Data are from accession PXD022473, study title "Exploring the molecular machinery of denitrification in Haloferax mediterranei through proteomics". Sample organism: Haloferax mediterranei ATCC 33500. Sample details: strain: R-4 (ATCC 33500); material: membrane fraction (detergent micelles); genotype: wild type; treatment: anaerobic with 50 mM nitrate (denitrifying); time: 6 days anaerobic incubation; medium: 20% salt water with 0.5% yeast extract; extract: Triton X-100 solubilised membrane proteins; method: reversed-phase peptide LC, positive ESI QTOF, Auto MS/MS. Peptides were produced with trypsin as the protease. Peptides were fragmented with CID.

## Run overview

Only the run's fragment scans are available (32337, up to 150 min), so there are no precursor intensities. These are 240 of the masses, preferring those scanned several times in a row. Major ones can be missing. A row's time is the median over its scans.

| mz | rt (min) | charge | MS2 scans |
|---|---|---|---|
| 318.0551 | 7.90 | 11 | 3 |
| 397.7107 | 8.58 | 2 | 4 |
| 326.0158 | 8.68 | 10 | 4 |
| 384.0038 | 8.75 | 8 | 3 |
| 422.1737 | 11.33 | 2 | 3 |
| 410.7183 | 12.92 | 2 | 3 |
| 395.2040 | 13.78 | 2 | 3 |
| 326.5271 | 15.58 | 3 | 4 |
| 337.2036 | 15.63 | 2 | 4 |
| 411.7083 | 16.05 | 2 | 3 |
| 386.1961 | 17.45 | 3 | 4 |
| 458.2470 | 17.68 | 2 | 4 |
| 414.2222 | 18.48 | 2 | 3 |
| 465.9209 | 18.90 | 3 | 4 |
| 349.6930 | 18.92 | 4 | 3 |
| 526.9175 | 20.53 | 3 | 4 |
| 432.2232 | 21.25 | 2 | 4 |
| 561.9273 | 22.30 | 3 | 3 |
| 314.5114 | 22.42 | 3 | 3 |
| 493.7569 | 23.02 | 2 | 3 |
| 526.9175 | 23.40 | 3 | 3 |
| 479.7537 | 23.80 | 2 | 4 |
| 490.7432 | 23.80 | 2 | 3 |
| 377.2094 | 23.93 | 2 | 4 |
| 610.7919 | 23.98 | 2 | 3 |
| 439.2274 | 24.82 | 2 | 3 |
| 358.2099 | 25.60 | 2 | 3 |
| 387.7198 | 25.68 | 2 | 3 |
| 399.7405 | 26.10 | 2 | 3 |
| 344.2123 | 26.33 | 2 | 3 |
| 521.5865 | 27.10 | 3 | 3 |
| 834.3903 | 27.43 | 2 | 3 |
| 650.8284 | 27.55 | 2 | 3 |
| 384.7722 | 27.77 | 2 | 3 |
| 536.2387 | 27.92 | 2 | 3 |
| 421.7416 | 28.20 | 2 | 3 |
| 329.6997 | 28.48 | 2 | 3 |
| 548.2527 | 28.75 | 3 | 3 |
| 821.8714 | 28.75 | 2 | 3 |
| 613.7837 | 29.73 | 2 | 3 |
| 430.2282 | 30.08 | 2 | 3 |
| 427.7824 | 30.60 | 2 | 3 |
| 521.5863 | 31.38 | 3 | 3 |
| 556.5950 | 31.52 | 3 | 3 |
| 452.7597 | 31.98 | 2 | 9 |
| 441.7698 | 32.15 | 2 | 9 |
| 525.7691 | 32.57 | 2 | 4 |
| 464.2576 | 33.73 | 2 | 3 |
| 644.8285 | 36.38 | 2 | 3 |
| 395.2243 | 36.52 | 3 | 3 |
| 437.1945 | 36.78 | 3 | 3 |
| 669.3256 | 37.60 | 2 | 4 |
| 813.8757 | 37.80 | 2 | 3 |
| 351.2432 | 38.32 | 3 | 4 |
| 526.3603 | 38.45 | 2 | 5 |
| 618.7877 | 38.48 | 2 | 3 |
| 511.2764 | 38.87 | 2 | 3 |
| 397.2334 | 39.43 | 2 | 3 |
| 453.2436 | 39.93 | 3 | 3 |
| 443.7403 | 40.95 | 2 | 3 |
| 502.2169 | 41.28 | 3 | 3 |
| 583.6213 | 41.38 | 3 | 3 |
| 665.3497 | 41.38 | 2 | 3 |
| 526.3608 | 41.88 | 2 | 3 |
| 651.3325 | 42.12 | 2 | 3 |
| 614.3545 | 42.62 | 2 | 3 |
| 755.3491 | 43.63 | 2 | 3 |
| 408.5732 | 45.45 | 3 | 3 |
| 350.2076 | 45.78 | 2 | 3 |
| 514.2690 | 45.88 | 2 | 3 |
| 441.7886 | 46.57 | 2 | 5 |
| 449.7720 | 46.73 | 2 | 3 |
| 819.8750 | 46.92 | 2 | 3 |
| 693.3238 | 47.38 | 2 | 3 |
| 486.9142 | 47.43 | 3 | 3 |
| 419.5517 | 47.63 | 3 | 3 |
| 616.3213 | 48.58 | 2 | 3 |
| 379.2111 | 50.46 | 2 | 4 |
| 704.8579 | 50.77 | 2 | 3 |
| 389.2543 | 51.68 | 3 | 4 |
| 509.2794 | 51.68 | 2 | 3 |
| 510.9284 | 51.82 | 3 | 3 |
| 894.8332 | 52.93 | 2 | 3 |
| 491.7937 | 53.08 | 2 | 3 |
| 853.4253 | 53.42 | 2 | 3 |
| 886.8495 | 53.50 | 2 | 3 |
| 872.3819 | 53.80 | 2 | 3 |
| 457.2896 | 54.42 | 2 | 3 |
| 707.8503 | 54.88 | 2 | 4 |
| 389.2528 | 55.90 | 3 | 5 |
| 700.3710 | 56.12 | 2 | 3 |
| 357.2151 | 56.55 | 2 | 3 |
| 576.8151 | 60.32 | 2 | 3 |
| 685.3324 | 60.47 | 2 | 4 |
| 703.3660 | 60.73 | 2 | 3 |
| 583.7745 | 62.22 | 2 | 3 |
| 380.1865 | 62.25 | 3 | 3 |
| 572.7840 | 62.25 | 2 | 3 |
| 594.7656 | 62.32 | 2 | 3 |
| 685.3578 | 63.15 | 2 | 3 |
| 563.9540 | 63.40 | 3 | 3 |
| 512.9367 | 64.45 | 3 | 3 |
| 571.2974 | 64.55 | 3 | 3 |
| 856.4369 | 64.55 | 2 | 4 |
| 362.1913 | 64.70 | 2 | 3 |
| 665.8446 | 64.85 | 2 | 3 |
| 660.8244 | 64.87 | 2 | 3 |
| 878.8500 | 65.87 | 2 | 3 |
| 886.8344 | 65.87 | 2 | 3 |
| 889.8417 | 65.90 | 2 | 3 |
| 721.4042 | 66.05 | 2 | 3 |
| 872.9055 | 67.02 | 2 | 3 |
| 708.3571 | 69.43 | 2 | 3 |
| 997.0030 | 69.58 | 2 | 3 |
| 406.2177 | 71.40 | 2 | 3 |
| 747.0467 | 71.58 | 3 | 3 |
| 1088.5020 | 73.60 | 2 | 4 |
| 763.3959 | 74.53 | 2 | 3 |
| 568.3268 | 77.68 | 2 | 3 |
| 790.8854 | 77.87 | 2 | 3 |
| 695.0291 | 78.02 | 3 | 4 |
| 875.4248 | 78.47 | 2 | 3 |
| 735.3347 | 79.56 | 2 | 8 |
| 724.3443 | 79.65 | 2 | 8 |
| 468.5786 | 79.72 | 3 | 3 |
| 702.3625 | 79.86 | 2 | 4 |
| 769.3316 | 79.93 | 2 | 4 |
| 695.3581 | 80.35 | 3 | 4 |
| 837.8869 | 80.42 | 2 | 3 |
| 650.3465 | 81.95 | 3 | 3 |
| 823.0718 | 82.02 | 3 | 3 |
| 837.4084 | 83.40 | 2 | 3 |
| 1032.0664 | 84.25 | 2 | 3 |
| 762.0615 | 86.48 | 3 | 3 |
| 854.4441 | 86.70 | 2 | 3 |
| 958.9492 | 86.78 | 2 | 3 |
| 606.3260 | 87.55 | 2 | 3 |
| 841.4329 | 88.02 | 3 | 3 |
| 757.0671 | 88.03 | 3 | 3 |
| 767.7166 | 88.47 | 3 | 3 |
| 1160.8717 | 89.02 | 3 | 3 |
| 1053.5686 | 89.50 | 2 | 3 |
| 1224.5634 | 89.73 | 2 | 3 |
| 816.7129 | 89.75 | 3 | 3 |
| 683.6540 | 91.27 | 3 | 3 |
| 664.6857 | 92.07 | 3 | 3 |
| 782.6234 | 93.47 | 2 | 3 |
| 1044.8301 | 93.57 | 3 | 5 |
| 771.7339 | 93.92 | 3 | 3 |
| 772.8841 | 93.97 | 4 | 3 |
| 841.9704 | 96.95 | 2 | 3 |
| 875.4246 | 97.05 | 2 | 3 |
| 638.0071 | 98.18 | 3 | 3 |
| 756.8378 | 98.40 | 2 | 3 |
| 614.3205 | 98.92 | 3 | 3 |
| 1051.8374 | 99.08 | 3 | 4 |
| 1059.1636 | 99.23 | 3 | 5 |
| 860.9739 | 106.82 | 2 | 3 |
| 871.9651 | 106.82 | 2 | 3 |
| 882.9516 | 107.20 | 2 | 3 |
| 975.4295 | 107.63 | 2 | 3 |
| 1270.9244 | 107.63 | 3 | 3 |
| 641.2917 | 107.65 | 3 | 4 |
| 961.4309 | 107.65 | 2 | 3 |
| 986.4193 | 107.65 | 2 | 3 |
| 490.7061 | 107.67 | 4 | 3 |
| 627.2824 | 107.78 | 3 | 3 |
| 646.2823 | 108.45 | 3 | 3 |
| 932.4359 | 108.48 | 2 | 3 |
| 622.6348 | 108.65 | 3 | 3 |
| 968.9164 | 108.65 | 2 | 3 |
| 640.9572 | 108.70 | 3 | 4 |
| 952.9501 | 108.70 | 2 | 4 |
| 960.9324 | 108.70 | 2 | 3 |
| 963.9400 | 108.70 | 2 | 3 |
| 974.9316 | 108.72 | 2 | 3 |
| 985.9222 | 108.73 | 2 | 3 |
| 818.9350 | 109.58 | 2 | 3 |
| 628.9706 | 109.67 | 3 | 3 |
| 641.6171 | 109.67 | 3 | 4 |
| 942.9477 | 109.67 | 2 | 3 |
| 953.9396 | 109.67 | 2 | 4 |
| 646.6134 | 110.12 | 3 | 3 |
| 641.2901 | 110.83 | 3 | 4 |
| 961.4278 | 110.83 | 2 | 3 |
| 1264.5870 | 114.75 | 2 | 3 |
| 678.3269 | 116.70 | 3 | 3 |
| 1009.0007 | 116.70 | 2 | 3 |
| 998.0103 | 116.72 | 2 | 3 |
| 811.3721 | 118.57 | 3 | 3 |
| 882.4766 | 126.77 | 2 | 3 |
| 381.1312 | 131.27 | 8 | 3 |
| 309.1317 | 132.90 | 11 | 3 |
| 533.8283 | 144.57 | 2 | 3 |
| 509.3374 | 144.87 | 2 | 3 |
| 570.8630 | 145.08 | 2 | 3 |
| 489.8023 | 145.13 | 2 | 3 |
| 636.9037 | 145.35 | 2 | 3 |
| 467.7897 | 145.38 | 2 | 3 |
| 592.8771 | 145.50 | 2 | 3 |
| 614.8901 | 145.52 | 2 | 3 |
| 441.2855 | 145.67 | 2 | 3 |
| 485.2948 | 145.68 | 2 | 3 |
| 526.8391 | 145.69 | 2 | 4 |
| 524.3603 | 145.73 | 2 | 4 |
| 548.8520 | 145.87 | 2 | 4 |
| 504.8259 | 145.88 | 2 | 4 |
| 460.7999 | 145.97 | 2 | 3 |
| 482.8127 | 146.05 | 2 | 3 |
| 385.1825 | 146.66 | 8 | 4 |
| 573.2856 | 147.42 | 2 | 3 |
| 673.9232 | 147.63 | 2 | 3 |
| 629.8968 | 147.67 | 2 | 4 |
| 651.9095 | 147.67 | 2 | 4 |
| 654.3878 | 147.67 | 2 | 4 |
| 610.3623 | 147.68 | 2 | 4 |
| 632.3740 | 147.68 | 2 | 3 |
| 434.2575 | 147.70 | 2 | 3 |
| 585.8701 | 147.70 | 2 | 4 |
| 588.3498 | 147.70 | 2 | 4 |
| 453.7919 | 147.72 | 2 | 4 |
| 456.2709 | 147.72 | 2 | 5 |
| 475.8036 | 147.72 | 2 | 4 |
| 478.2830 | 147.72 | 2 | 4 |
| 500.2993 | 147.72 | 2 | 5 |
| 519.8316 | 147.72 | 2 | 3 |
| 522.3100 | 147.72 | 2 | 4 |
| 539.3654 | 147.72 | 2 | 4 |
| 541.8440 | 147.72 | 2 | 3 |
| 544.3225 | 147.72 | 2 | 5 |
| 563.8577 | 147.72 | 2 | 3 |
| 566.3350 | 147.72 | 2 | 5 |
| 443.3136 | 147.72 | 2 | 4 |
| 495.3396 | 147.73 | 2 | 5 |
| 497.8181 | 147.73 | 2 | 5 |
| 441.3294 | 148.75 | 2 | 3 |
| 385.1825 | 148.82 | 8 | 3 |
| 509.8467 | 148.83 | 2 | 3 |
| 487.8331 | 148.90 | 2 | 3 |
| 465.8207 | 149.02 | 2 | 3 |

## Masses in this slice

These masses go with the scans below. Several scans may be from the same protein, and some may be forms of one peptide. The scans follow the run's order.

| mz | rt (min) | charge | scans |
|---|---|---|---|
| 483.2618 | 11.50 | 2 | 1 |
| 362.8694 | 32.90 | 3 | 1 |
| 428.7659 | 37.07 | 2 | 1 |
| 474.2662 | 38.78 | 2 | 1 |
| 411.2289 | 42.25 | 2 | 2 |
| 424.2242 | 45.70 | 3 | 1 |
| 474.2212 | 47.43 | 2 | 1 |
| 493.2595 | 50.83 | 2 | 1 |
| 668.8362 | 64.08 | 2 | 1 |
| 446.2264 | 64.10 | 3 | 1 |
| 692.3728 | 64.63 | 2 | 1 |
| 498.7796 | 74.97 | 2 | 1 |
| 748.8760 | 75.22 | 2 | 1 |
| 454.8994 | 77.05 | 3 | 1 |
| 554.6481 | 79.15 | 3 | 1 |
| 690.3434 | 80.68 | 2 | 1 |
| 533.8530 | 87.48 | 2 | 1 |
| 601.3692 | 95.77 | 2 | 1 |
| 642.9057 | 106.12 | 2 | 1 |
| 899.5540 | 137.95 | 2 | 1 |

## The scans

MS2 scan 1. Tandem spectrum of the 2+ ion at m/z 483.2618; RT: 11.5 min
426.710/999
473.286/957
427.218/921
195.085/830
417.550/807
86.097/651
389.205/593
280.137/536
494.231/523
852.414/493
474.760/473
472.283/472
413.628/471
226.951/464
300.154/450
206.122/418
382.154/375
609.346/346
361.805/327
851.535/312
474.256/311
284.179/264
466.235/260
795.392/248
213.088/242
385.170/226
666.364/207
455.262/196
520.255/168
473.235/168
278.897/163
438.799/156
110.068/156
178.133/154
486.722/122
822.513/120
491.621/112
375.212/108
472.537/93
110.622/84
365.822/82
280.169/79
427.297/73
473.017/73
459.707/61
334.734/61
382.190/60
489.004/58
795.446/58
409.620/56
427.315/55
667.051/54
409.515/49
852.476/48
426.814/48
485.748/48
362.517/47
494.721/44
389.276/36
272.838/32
Call: LGEGHPVTR [uncertain]
From: C4-dicarboxylate ABC transporter permease (HFX_2976, I3R8T0), if the peptide is right
Matched peaks: [(86.097, "immonium L/I"), (110.068, "immonium H"), (300.154, "b3"), (389.205, "y7-18^2"), (426.710, "y8^2"), (455.262, "y4-17"), (466.235, "a5"), (472.283, "y4"), (474.256, "precursor-18^2"), (494.231, "b5"), (609.346, "y5"), (666.364, "y6"), (795.392, "y7"), (852.414, "y8")]

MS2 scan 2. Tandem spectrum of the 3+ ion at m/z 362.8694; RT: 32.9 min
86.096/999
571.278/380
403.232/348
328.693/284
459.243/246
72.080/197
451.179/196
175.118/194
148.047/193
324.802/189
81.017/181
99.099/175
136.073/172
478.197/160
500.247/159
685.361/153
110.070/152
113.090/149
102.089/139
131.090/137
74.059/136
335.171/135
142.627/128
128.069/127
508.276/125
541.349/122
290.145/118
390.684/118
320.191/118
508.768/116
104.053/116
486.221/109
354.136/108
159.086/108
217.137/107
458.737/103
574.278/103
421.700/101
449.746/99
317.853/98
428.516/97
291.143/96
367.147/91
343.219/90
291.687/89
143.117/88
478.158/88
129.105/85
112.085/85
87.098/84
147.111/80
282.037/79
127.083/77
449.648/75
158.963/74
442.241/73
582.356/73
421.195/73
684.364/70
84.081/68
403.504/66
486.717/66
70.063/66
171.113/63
Call: AVRDELLDR [secure]
From: NADH dehydrogenase (ndh, I3R4N5)
Matched peaks: [(72.080, "immonium V"), (86.096, "immonium L/I"), (87.098, "immonium L/I 13C"), (143.117, "a2"), (171.113, "b2"), (175.118, "y1"), (290.145, "y2"), (403.232, "y3"), (442.241, "b4"), (449.746, "y7-18^2"), (458.737, "y7^2"), (500.247, "int(VRDE)"), (508.276, "y8^2"), (571.278, "b5"), (684.364, "b6")]

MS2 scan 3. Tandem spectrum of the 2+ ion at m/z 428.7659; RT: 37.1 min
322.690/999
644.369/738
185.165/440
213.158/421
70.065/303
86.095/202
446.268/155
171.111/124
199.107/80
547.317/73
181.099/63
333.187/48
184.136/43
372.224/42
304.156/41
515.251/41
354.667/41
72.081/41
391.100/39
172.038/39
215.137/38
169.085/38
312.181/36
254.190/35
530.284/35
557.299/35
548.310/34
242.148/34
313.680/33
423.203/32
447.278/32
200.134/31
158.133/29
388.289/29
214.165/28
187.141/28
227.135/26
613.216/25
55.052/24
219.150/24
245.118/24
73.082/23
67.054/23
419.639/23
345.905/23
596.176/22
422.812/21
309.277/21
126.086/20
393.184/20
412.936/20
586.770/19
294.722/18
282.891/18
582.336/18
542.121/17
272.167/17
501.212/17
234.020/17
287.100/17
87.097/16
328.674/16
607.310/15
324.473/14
Call: IVPTLASR [secure]
From: C4-dicarboxylate ABC transporter permease (HFX_2976, I3R8T0)
Matched peaks: [(70.065, "immonium P"), (72.081, "immonium V"), (86.095, "immonium L/I"), (87.097, "immonium L/I 13C"), (171.111, "int(PT-28)"), (185.165, "a2"), (199.107, "int(PT)"), (213.158, "b2"), (215.137, "int(TL)"), (313.680, "y6-18^2"), (322.690, "y6^2"), (333.187, "y3"), (372.224, "y7^2"), (446.268, "y4"), (530.284, "y5-17"), (547.317, "y5"), (644.369, "y6")]

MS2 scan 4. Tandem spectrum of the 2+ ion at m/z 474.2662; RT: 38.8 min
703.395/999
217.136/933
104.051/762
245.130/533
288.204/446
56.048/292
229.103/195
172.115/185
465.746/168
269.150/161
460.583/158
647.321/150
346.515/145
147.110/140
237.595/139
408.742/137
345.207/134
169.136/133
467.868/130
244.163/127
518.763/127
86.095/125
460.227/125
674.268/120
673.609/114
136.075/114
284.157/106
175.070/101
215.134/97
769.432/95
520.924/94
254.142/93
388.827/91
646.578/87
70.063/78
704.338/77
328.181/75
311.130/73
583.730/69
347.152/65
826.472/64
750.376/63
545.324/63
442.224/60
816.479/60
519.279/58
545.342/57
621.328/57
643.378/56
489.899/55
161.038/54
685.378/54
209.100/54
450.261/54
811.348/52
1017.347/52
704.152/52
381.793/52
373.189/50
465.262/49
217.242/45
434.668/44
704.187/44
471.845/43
Call: MIGTSITPK [secure]
From: ABC transporter permease (rbsC2, I3R4M3)
Matched peaks: [(70.063, "immonium P"), (86.095, "immonium L/I"), (104.051, "immonium M"), (147.110, "y1"), (217.136, "a2"), (244.163, "y2"), (245.130, "b2"), (328.181, "y3-17"), (345.207, "y3"), (408.742, "y8^2"), (465.262, "precursor-18^2"), (465.746, "precursor-17^2"), (545.324, "y5"), (685.378, "y7-18"), (703.395, "y7"), (816.479, "y8")]

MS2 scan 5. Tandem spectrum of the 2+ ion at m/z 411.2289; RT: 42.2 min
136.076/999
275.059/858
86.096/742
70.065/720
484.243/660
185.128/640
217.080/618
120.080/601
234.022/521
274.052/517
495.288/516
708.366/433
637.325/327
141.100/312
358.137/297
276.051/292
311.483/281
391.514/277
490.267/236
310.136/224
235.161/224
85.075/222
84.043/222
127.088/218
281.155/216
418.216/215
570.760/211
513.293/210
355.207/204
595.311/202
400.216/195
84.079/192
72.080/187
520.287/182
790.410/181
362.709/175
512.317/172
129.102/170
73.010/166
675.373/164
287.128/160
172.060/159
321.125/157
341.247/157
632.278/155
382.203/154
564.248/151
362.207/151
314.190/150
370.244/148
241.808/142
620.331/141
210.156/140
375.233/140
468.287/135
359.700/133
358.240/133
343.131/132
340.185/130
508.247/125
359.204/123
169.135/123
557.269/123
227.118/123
Call: IAFDTVR [favoured]
From: DUF58 domain-containing protein (HFX_2230, I3R6Q8), if the peptide is right
Matched peaks: [(72.080, "immonium V"), (86.096, "immonium L/I"), (120.080, "immonium F"), (185.128, "b2"), (314.190, "b3-18"), (375.233, "y3"), (490.267, "y4"), (637.325, "y5"), (708.366, "y6")]

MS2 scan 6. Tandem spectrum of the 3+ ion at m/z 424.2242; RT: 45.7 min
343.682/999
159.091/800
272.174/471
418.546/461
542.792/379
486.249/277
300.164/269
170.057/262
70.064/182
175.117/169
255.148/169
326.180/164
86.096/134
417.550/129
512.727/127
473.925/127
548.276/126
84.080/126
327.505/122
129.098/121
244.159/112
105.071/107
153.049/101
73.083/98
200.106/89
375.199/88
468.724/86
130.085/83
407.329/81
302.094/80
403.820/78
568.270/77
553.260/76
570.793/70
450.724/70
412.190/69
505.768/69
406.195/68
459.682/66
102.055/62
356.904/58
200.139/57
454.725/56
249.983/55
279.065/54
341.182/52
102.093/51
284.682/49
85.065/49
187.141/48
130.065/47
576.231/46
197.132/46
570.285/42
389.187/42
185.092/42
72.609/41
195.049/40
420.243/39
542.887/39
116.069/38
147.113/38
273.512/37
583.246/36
Call: WLAVDPERER [probable]
From: C4-dicarboxylate ABC transporter permease (HFX_2976, I3R8T0)
Matched peaks: [(70.064, "immonium P"), (86.096, "immonium L/I"), (102.055, "immonium E"), (159.091, "immonium W"), (175.117, "y1"), (272.174, "a2"), (343.682, "y5^2"), (418.546, "precursor-17^3"), (450.724, "y7^2"), (486.249, "y8^2"), (542.792, "y9^2")]

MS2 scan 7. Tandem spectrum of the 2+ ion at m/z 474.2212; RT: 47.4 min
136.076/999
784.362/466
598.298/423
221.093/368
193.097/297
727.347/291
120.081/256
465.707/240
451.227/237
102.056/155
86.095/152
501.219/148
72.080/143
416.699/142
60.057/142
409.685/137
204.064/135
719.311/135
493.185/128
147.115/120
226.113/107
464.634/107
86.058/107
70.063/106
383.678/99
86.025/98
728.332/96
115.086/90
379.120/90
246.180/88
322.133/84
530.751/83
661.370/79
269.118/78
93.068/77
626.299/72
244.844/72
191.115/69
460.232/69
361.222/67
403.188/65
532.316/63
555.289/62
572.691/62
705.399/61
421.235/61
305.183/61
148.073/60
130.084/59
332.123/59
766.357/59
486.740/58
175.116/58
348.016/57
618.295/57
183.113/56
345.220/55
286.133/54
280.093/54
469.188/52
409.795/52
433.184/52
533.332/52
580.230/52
Call: YGEFFER [probable]
From: Uncharacterized protein (HFX_2352, I3R729)
Matched peaks: [(102.056, "immonium E"), (120.081, "immonium F"), (136.076, "immonium Y"), (175.116, "y1"), (193.097, "a2"), (221.093, "b2"), (332.123, "b3-18"), (383.678, "y6-18^2"), (451.227, "y3"), (465.707, "precursor-17^2"), (598.298, "y4"), (727.347, "y5"), (766.357, "y6-18"), (784.362, "y6")]

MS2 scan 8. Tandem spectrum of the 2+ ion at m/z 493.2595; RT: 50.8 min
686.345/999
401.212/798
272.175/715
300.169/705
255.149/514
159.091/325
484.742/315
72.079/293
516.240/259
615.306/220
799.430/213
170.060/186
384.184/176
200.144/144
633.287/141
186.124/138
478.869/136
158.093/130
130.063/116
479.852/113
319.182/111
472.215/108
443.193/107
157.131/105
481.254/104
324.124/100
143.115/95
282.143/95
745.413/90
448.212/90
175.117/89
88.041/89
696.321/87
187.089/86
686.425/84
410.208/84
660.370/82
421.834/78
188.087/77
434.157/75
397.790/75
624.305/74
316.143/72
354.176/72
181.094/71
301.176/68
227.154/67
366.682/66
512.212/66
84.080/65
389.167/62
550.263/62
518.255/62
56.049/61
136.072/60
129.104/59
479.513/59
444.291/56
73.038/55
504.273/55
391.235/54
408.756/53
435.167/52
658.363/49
Call: WLAVDPER [secure]
From: C4-dicarboxylate ABC transporter permease (HFX_2976, I3R8T0)
Matched peaks: [(72.079, "immonium V"), (158.093, "y1-17"), (159.091, "immonium W"), (175.117, "y1"), (272.175, "a2"), (300.169, "b2"), (384.184, "y3-17"), (401.212, "y3"), (484.742, "precursor-17^2"), (516.240, "y4"), (615.306, "y5"), (686.345, "y6"), (799.430, "y7")]

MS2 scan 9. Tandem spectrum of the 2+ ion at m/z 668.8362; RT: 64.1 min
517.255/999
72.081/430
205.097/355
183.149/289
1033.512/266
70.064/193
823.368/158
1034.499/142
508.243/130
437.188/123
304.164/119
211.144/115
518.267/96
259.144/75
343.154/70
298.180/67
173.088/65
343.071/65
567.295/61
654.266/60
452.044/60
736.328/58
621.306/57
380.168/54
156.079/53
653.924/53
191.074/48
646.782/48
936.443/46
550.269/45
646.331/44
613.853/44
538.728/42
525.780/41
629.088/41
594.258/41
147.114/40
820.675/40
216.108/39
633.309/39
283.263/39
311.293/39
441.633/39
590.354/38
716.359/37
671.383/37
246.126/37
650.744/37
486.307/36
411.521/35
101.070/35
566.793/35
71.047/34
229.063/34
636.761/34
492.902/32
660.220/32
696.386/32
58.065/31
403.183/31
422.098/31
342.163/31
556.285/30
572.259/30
Call: FGVPLSDALGHSH [secure]
From: Uncharacterized protein (HFX_1000, I3R3A8)
Matched peaks: [(70.064, "immonium P"), (72.081, "immonium V"), (156.079, "y1"), (183.149, "int(PL-28)"), (205.097, "b2"), (211.144, "int(PL)"), (304.164, "b3"), (380.168, "y3"), (403.183, "y8-18^2"), (437.188, "y4"), (508.243, "y10-18^2"), (517.255, "y10^2"), (550.269, "y5"), (566.793, "y11^2"), (621.306, "y6"), (716.359, "b7"), (736.328, "y7"), (823.368, "y8"), (936.443, "y9"), (1033.512, "y10")]

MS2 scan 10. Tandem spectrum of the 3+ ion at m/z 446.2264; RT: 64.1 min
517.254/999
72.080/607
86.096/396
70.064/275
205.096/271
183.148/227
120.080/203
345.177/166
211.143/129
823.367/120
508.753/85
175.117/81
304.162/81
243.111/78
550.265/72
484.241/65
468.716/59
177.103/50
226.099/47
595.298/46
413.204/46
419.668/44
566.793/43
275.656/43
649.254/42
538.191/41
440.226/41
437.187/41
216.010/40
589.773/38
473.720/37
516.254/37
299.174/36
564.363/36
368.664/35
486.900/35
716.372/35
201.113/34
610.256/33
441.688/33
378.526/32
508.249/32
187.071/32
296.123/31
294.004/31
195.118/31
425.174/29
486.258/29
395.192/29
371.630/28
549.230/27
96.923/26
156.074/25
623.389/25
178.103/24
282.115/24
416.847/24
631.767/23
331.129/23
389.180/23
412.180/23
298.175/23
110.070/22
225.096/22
The same neutral mass as scan 9, in a different charge state and at about the same time. The peaks in common include scan 9's b3, b7, y1, y4, y5, y8, y10^2 and y11^2.
Call: FGVPLSDALGHSH [secure]
From: Uncharacterized protein (HFX_1000, I3R3A8)
Matched peaks: [(70.064, "immonium P"), (72.080, "immonium V"), (86.096, "immonium L/I"), (110.070, "immonium H"), (120.080, "immonium F"), (156.074, "y1"), (177.103, "a2"), (183.148, "int(PL-28)"), (187.071, "int(DA)"), (205.096, "b2"), (211.143, "int(PL)"), (225.096, "y2-18"), (243.111, "y2"), (282.115, "int(GHS)"), (298.175, "int(PLS)"), (304.162, "b3"), (368.664, "y7^2"), (412.180, "y8^2"), (437.187, "y4"), (440.226, "precursor-18^3"), (484.241, "int(PLSDA)"), (508.249, "y10-18^2"), (517.254, "y10^2"), (550.265, "y5"), (566.793, "y11^2"), (595.298, "y12^2"), (716.372, "b7"), (823.367, "y8")]

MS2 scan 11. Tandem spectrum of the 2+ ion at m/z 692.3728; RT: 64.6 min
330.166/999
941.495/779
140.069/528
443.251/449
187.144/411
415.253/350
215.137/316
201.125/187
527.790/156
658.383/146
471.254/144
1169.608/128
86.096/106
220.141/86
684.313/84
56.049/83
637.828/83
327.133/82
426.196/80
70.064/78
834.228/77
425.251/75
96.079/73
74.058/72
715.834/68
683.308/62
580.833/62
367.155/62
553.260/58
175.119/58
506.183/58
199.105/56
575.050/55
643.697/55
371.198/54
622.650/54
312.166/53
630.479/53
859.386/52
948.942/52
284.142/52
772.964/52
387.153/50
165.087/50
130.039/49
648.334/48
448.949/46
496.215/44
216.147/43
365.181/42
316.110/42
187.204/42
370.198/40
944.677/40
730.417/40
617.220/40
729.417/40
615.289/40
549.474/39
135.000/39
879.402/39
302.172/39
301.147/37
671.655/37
Call: TIDIPDAPATLEK [probable]
From: Uncharacterized protein (HFX_2352, I3R729)
Matched peaks: [(70.064, "immonium P"), (86.096, "immonium L/I"), (187.144, "a2"), (215.137, "b2"), (302.172, "a3"), (330.166, "b3"), (415.253, "a4"), (443.251, "b4"), (471.254, "y9^2"), (527.790, "y10^2"), (553.260, "int(PDAPAT)"), (658.383, "y6"), (729.417, "y7"), (941.495, "y9"), (1169.608, "y11")]

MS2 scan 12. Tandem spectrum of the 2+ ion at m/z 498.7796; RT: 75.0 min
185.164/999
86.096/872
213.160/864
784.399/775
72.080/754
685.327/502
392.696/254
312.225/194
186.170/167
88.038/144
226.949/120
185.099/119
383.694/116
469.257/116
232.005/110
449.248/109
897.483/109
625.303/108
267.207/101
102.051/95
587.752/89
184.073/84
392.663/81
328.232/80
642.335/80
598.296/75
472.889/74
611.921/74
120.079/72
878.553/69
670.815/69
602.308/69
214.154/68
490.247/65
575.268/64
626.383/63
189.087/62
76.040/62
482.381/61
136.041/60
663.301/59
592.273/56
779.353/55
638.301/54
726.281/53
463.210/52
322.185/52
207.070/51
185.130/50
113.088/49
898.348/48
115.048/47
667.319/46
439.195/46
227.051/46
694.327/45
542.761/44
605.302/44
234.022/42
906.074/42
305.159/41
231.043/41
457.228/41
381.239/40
Call: VLVSEFFR [secure]
From: ABC transporter permease (rbsC2, I3R4M3)
Matched peaks: [(72.080, "immonium V"), (86.096, "immonium L/I"), (120.079, "immonium F"), (185.164, "a2"), (213.160, "b2"), (305.159, "y2-17"), (312.225, "b3"), (322.185, "y2"), (383.694, "y6-18^2"), (392.696, "y6^2"), (449.248, "y7^2"), (469.257, "y3"), (598.296, "y4"), (667.319, "y5-18"), (685.327, "y5"), (784.399, "y6"), (897.483, "y7")]

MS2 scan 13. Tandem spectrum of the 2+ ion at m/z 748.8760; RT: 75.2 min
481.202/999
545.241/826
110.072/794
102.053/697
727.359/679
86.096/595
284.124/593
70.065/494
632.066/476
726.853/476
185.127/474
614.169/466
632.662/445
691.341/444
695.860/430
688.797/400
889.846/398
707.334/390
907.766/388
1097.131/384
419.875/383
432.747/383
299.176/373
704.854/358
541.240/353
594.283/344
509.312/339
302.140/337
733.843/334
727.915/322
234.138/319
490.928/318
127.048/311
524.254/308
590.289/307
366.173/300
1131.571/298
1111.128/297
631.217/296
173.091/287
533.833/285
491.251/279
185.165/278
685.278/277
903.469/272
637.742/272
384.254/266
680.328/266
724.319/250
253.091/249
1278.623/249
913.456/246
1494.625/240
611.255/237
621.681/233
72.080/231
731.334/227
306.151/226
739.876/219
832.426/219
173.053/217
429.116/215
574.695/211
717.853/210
Call: HDIDIANPLGEFR [probable]
From: Uncharacterized protein (HFX_2352, I3R729)
Matched peaks: [(70.065, "immonium P"), (86.096, "immonium L/I"), (102.053, "immonium E"), (110.072, "immonium H"), (253.091, "b2"), (366.173, "b3"), (481.202, "b4"), (594.283, "b5"), (739.876, "precursor-18^2"), (832.426, "y7"), (903.469, "y8"), (1131.571, "y10")]

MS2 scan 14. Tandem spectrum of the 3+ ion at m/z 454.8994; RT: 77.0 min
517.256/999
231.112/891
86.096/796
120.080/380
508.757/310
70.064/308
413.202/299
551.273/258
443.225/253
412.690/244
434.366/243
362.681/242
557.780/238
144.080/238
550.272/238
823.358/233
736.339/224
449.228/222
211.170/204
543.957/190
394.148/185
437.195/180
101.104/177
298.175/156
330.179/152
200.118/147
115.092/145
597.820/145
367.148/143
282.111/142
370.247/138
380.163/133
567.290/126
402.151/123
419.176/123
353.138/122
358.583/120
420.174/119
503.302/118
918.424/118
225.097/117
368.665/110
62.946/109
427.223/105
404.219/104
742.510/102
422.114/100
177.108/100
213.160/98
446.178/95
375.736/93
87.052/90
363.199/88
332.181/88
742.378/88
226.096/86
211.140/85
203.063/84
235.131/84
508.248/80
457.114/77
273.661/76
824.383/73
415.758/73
Against scan 9, this peptide measures about 26.02 Da heavier. Shared peaks include that scan's y3, y4, y5, y7, y8 and y10^2. Moved by the same mass: scan 9's b2 to 231.112, b3 to 330.179, b7 to 742.378.
Call: [+26.0157]-FGVPLSDALGHSH [probable]
From: Uncharacterized protein (HFX_1000, I3R3A8)
Matched peaks: [(70.064, "immonium P"), (86.096, "immonium L/I"), (120.080, "immonium F"), (225.097, "y2-18"), (231.112, "b2"), (298.175, "int(PLS)"), (330.179, "b3"), (368.665, "y7^2"), (380.163, "y3"), (413.202, "int(PLSD)"), (419.176, "y4-18"), (437.195, "y4"), (449.228, "precursor-17^3"), (508.248, "y10-18^2"), (517.256, "y10^2"), (550.272, "y5"), (557.780, "y11-18^2"), (736.339, "y7"), (742.378, "b7"), (823.358, "y8")]

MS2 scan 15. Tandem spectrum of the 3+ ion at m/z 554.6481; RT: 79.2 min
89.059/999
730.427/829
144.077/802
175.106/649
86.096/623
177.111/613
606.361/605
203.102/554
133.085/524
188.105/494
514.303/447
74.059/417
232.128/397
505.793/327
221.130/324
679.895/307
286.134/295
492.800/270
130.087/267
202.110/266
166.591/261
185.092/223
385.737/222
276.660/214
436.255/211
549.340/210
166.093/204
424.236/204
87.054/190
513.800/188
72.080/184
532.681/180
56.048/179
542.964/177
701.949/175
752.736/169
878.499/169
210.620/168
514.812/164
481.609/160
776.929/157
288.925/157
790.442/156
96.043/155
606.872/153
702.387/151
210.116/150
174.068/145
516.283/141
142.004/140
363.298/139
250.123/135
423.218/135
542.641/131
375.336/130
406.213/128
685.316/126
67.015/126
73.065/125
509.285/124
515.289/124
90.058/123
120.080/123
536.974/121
Call: TTTFNLLTGALRPTR [secure]
From: Probable branched-chain amino acid transport ATP-binding protein LivG (livG-10, I3RB79)
Matched peaks: [(74.059, "a1"), (86.096, "immonium L/I"), (87.054, "immonium N"), (120.080, "immonium F"), (175.106, "a2"), (185.092, "b2-18"), (203.102, "b2"), (286.134, "b3-18"), (385.737, "y7^2"), (436.255, "y8^2"), (492.800, "y9^2"), (549.340, "y10^2"), (606.361, "y11^2"), (679.895, "y12^2"), (730.427, "y13^2")]

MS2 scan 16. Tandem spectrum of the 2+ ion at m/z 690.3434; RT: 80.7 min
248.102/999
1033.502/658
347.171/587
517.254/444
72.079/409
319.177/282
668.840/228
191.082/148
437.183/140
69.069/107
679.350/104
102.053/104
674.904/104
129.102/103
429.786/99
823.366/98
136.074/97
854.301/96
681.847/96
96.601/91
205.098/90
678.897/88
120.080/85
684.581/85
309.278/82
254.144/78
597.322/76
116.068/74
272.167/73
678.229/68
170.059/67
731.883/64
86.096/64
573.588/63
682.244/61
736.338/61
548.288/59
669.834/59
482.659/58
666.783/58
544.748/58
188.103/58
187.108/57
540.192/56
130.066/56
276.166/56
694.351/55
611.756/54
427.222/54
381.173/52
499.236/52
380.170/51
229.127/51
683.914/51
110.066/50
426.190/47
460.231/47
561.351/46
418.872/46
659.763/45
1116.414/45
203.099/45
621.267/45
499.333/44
Compared with scan 9, this peptide measures about 43.01 Da heavier. Shared peaks include that scan's y3, y4, y7, y8, y10 and y10^2. Shifted by that mass: that scan's b3 to 347.171.
Call: [+43.0058]-FGVPLSDALGHSH [probable]
From: Uncharacterized protein (HFX_1000, I3R3A8)
Matched peaks: [(72.079, "immonium V"), (86.096, "immonium L/I"), (120.080, "immonium F"), (191.082, "b1"), (248.102, "b2"), (319.177, "a3"), (347.171, "b3"), (380.170, "y3"), (437.183, "y4"), (517.254, "y10^2"), (597.322, "int(PLSDAL)"), (736.338, "y7"), (823.366, "y8"), (1033.502, "y10")]

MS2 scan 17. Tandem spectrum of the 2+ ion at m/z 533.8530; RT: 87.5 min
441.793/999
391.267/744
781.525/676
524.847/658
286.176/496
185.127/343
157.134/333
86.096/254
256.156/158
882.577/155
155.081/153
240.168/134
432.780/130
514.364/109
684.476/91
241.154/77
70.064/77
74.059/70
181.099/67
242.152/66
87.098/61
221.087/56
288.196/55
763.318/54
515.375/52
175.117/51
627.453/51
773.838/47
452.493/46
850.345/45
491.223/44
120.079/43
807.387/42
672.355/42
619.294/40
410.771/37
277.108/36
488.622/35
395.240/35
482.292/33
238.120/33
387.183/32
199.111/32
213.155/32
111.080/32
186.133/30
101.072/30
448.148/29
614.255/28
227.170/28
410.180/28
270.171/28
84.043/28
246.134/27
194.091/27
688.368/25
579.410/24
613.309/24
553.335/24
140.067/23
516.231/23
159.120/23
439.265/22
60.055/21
Call: ALTPGILLLR [secure]
From: C4-dicarboxylate ABC transporter permease (HFX_2976, I3R8T0)
Matched peaks: [(70.064, "immonium P"), (74.059, "immonium T"), (86.096, "immonium L/I"), (87.098, "immonium L/I 13C"), (155.081, "int(PG)"), (157.134, "a2"), (175.117, "y1"), (185.127, "b2"), (286.176, "b3"), (391.267, "y7^2"), (432.780, "y8-18^2"), (441.793, "y8^2"), (514.364, "y4"), (524.847, "precursor-18^2"), (553.335, "b6"), (627.453, "y5"), (684.476, "y6"), (781.525, "y7"), (882.577, "y8")]

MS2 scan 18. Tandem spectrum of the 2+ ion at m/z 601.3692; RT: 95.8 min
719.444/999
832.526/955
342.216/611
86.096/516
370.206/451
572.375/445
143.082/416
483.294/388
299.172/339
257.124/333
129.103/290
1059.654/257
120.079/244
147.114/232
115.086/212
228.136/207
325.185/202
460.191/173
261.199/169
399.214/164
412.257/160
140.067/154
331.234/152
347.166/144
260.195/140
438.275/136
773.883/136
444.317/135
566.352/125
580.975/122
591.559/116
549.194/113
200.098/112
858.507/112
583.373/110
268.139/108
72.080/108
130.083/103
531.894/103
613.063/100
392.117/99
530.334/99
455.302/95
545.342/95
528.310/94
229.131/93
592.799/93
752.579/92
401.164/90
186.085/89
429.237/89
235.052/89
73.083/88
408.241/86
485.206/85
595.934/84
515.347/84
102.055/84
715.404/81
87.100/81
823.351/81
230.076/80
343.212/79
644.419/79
Call: AAGGLLFGALALK [secure]
From: C4-dicarboxylate ABC transporter permease (HFX_2976, I3R8T0)
Matched peaks: [(86.096, "immonium L/I"), (87.100, "immonium L/I 13C"), (115.086, "a2"), (120.079, "immonium F"), (129.103, "y1-18"), (143.082, "b2"), (147.114, "y1"), (229.131, "a4"), (257.124, "b4"), (260.195, "y2"), (299.172, "int(AGGL)"), (331.234, "y3"), (342.216, "a5"), (370.206, "b5"), (444.317, "y4"), (483.294, "b6"), (515.347, "y5"), (530.334, "y11^2"), (572.375, "y6"), (719.444, "y7"), (832.526, "y8"), (1059.654, "y11")]

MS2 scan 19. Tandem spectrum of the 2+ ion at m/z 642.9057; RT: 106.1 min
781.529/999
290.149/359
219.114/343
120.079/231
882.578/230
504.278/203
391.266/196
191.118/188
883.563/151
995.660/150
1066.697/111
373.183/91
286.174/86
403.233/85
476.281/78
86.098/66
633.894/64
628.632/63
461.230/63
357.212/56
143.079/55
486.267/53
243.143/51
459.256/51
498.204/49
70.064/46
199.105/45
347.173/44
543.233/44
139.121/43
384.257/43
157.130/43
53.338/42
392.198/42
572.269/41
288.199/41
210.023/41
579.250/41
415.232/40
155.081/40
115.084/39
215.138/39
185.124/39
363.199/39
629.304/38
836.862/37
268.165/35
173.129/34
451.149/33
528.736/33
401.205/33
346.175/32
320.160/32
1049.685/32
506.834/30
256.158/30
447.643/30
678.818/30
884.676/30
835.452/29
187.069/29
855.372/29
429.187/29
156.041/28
Against scan 17, this peptide measures about 218.11 Da heavier. Shared peaks include that scan's y7, y7^2 and y8. Moved by the same mass: that scan's b2 to 403.233 (b4 here), b3 to 504.278 (b5 here).
Call: AFALTPGILLLR [probable]
From: C4-dicarboxylate ABC transporter permease (HFX_2976, I3R8T0)
Matched peaks: [(70.064, "immonium P"), (86.098, "immonium L/I"), (120.079, "immonium F"), (155.081, "int(PG)"), (191.118, "a2"), (215.138, "int(LT)"), (219.114, "b2"), (268.165, "int(PGI)"), (286.174, "int(ALT)"), (288.199, "y2"), (290.149, "b3"), (384.257, "y3-17"), (391.266, "y7^2"), (403.233, "b4"), (486.267, "b5-18"), (504.278, "b5"), (633.894, "precursor-18^2"), (781.529, "y7"), (882.578, "y8"), (995.660, "y9"), (1049.685, "y10-17"), (1066.697, "y10")]

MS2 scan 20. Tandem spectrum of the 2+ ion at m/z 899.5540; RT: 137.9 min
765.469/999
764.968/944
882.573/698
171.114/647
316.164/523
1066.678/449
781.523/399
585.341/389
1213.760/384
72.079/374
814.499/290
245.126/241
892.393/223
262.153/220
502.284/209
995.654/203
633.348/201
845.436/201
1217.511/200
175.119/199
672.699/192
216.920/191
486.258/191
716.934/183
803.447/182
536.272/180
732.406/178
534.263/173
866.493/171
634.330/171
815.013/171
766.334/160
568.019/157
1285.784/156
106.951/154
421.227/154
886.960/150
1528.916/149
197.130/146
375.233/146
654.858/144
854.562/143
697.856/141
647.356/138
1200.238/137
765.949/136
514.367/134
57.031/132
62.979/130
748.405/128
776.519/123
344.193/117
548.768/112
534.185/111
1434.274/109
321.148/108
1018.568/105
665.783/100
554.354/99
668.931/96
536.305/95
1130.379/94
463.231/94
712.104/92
Compared with scan 19, this peptide measures about 513.30 Da heavier. Shared peaks include scan 19's y7, y8, y9 and y10. Moved by the same mass: that scan's b2 to 732.406 (b7 here), b3 to 803.447 (b8 here).
Call: AVVPFAFALTPGILLLR [secure]
From: C4-dicarboxylate ABC transporter permease (HFX_2976, I3R8T0)
Matched peaks: [(72.079, "immonium V"), (171.114, "b2"), (175.119, "y1"), (316.164, "int(PFA)"), (344.193, "int(VPF)"), (463.231, "int(PFAF)"), (514.367, "y4"), (585.341, "b6"), (647.356, "int(PFAFAL)"), (732.406, "b7"), (764.968, "y14^2"), (765.469, "y14^2 13C"), (781.523, "y7"), (803.447, "b8"), (814.499, "y15^2"), (882.573, "y8"), (995.654, "y9"), (1066.678, "y10"), (1213.760, "y11"), (1528.916, "y14")]

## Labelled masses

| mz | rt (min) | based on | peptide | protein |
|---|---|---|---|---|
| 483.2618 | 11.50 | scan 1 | LGEGHPVTR (uncertain) | C4-dicarboxylate ABC transporter permease (I3R8T0), if the peptide is right |
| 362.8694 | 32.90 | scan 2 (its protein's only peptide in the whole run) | AVRDELLDR | ndh (rests on one peptide) |
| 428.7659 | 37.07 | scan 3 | IVPTLASR | C4-dicarboxylate ABC transporter permease (I3R8T0) |
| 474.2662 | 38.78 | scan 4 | MIGTSITPK | rbsC2 |
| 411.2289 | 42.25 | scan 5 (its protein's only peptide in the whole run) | IAFDTVR (uncertain) | DUF58 domain-containing protein (I3R6Q8), if the peptide is right (rests on one peptide) |
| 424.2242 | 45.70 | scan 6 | WLAVDPERER | C4-dicarboxylate ABC transporter permease (I3R8T0) |
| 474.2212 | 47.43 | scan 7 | YGEFFER | Uncharacterized protein (I3R729) |
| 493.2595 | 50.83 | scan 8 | WLAVDPER | C4-dicarboxylate ABC transporter permease (I3R8T0) |
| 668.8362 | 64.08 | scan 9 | FGVPLSDALGHSH | Uncharacterized protein (I3R3A8) |
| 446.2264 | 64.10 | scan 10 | FGVPLSDALGHSH | Uncharacterized protein (I3R3A8) |
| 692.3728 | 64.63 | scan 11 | TIDIPDAPATLEK | Uncharacterized protein (I3R729) |
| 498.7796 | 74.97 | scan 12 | VLVSEFFR | rbsC2 |
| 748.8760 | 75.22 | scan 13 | HDIDIANPLGEFR | Uncharacterized protein (I3R729) |
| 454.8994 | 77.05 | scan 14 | [+26.0157]-FGVPLSDALGHSH | Uncharacterized protein (I3R3A8) |
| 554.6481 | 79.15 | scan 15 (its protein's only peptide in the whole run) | TTTFNLLTGALRPTR | livG-10 (rests on one peptide) |
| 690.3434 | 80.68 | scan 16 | [+43.0058]-FGVPLSDALGHSH | Uncharacterized protein (I3R3A8) |
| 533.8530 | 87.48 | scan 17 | ALTPGILLLR | C4-dicarboxylate ABC transporter permease (I3R8T0) |
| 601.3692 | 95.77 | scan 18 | AAGGLLFGALALK | C4-dicarboxylate ABC transporter permease (I3R8T0) |
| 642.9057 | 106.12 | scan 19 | AFALTPGILLLR | C4-dicarboxylate ABC transporter permease (I3R8T0) |
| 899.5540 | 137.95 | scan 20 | AVVPFAFALTPGILLLR | C4-dicarboxylate ABC transporter permease (I3R8T0) |

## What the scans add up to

- Scans 3, 6, 8, 17, 18, 19 and 20: 7 peptides of C4-dicarboxylate ABC transporter permease (HFX_2976, I3R8T0). These scans cover residues 154-161, 181-190, 796-812 and 912-924 of its 945 residues. Scan 1 may belong here too.
- Scans 4 and 12: 2 peptides of ABC transporter permease (rbsC2, I3R4M3). These scans cover residues 210-217 and 393-401 of its 421 residues.
- Scans 7, 11 and 13: 3 peptides of Uncharacterized protein (HFX_2352, I3R729). These scans cover residues 112-144 of its 200 residues.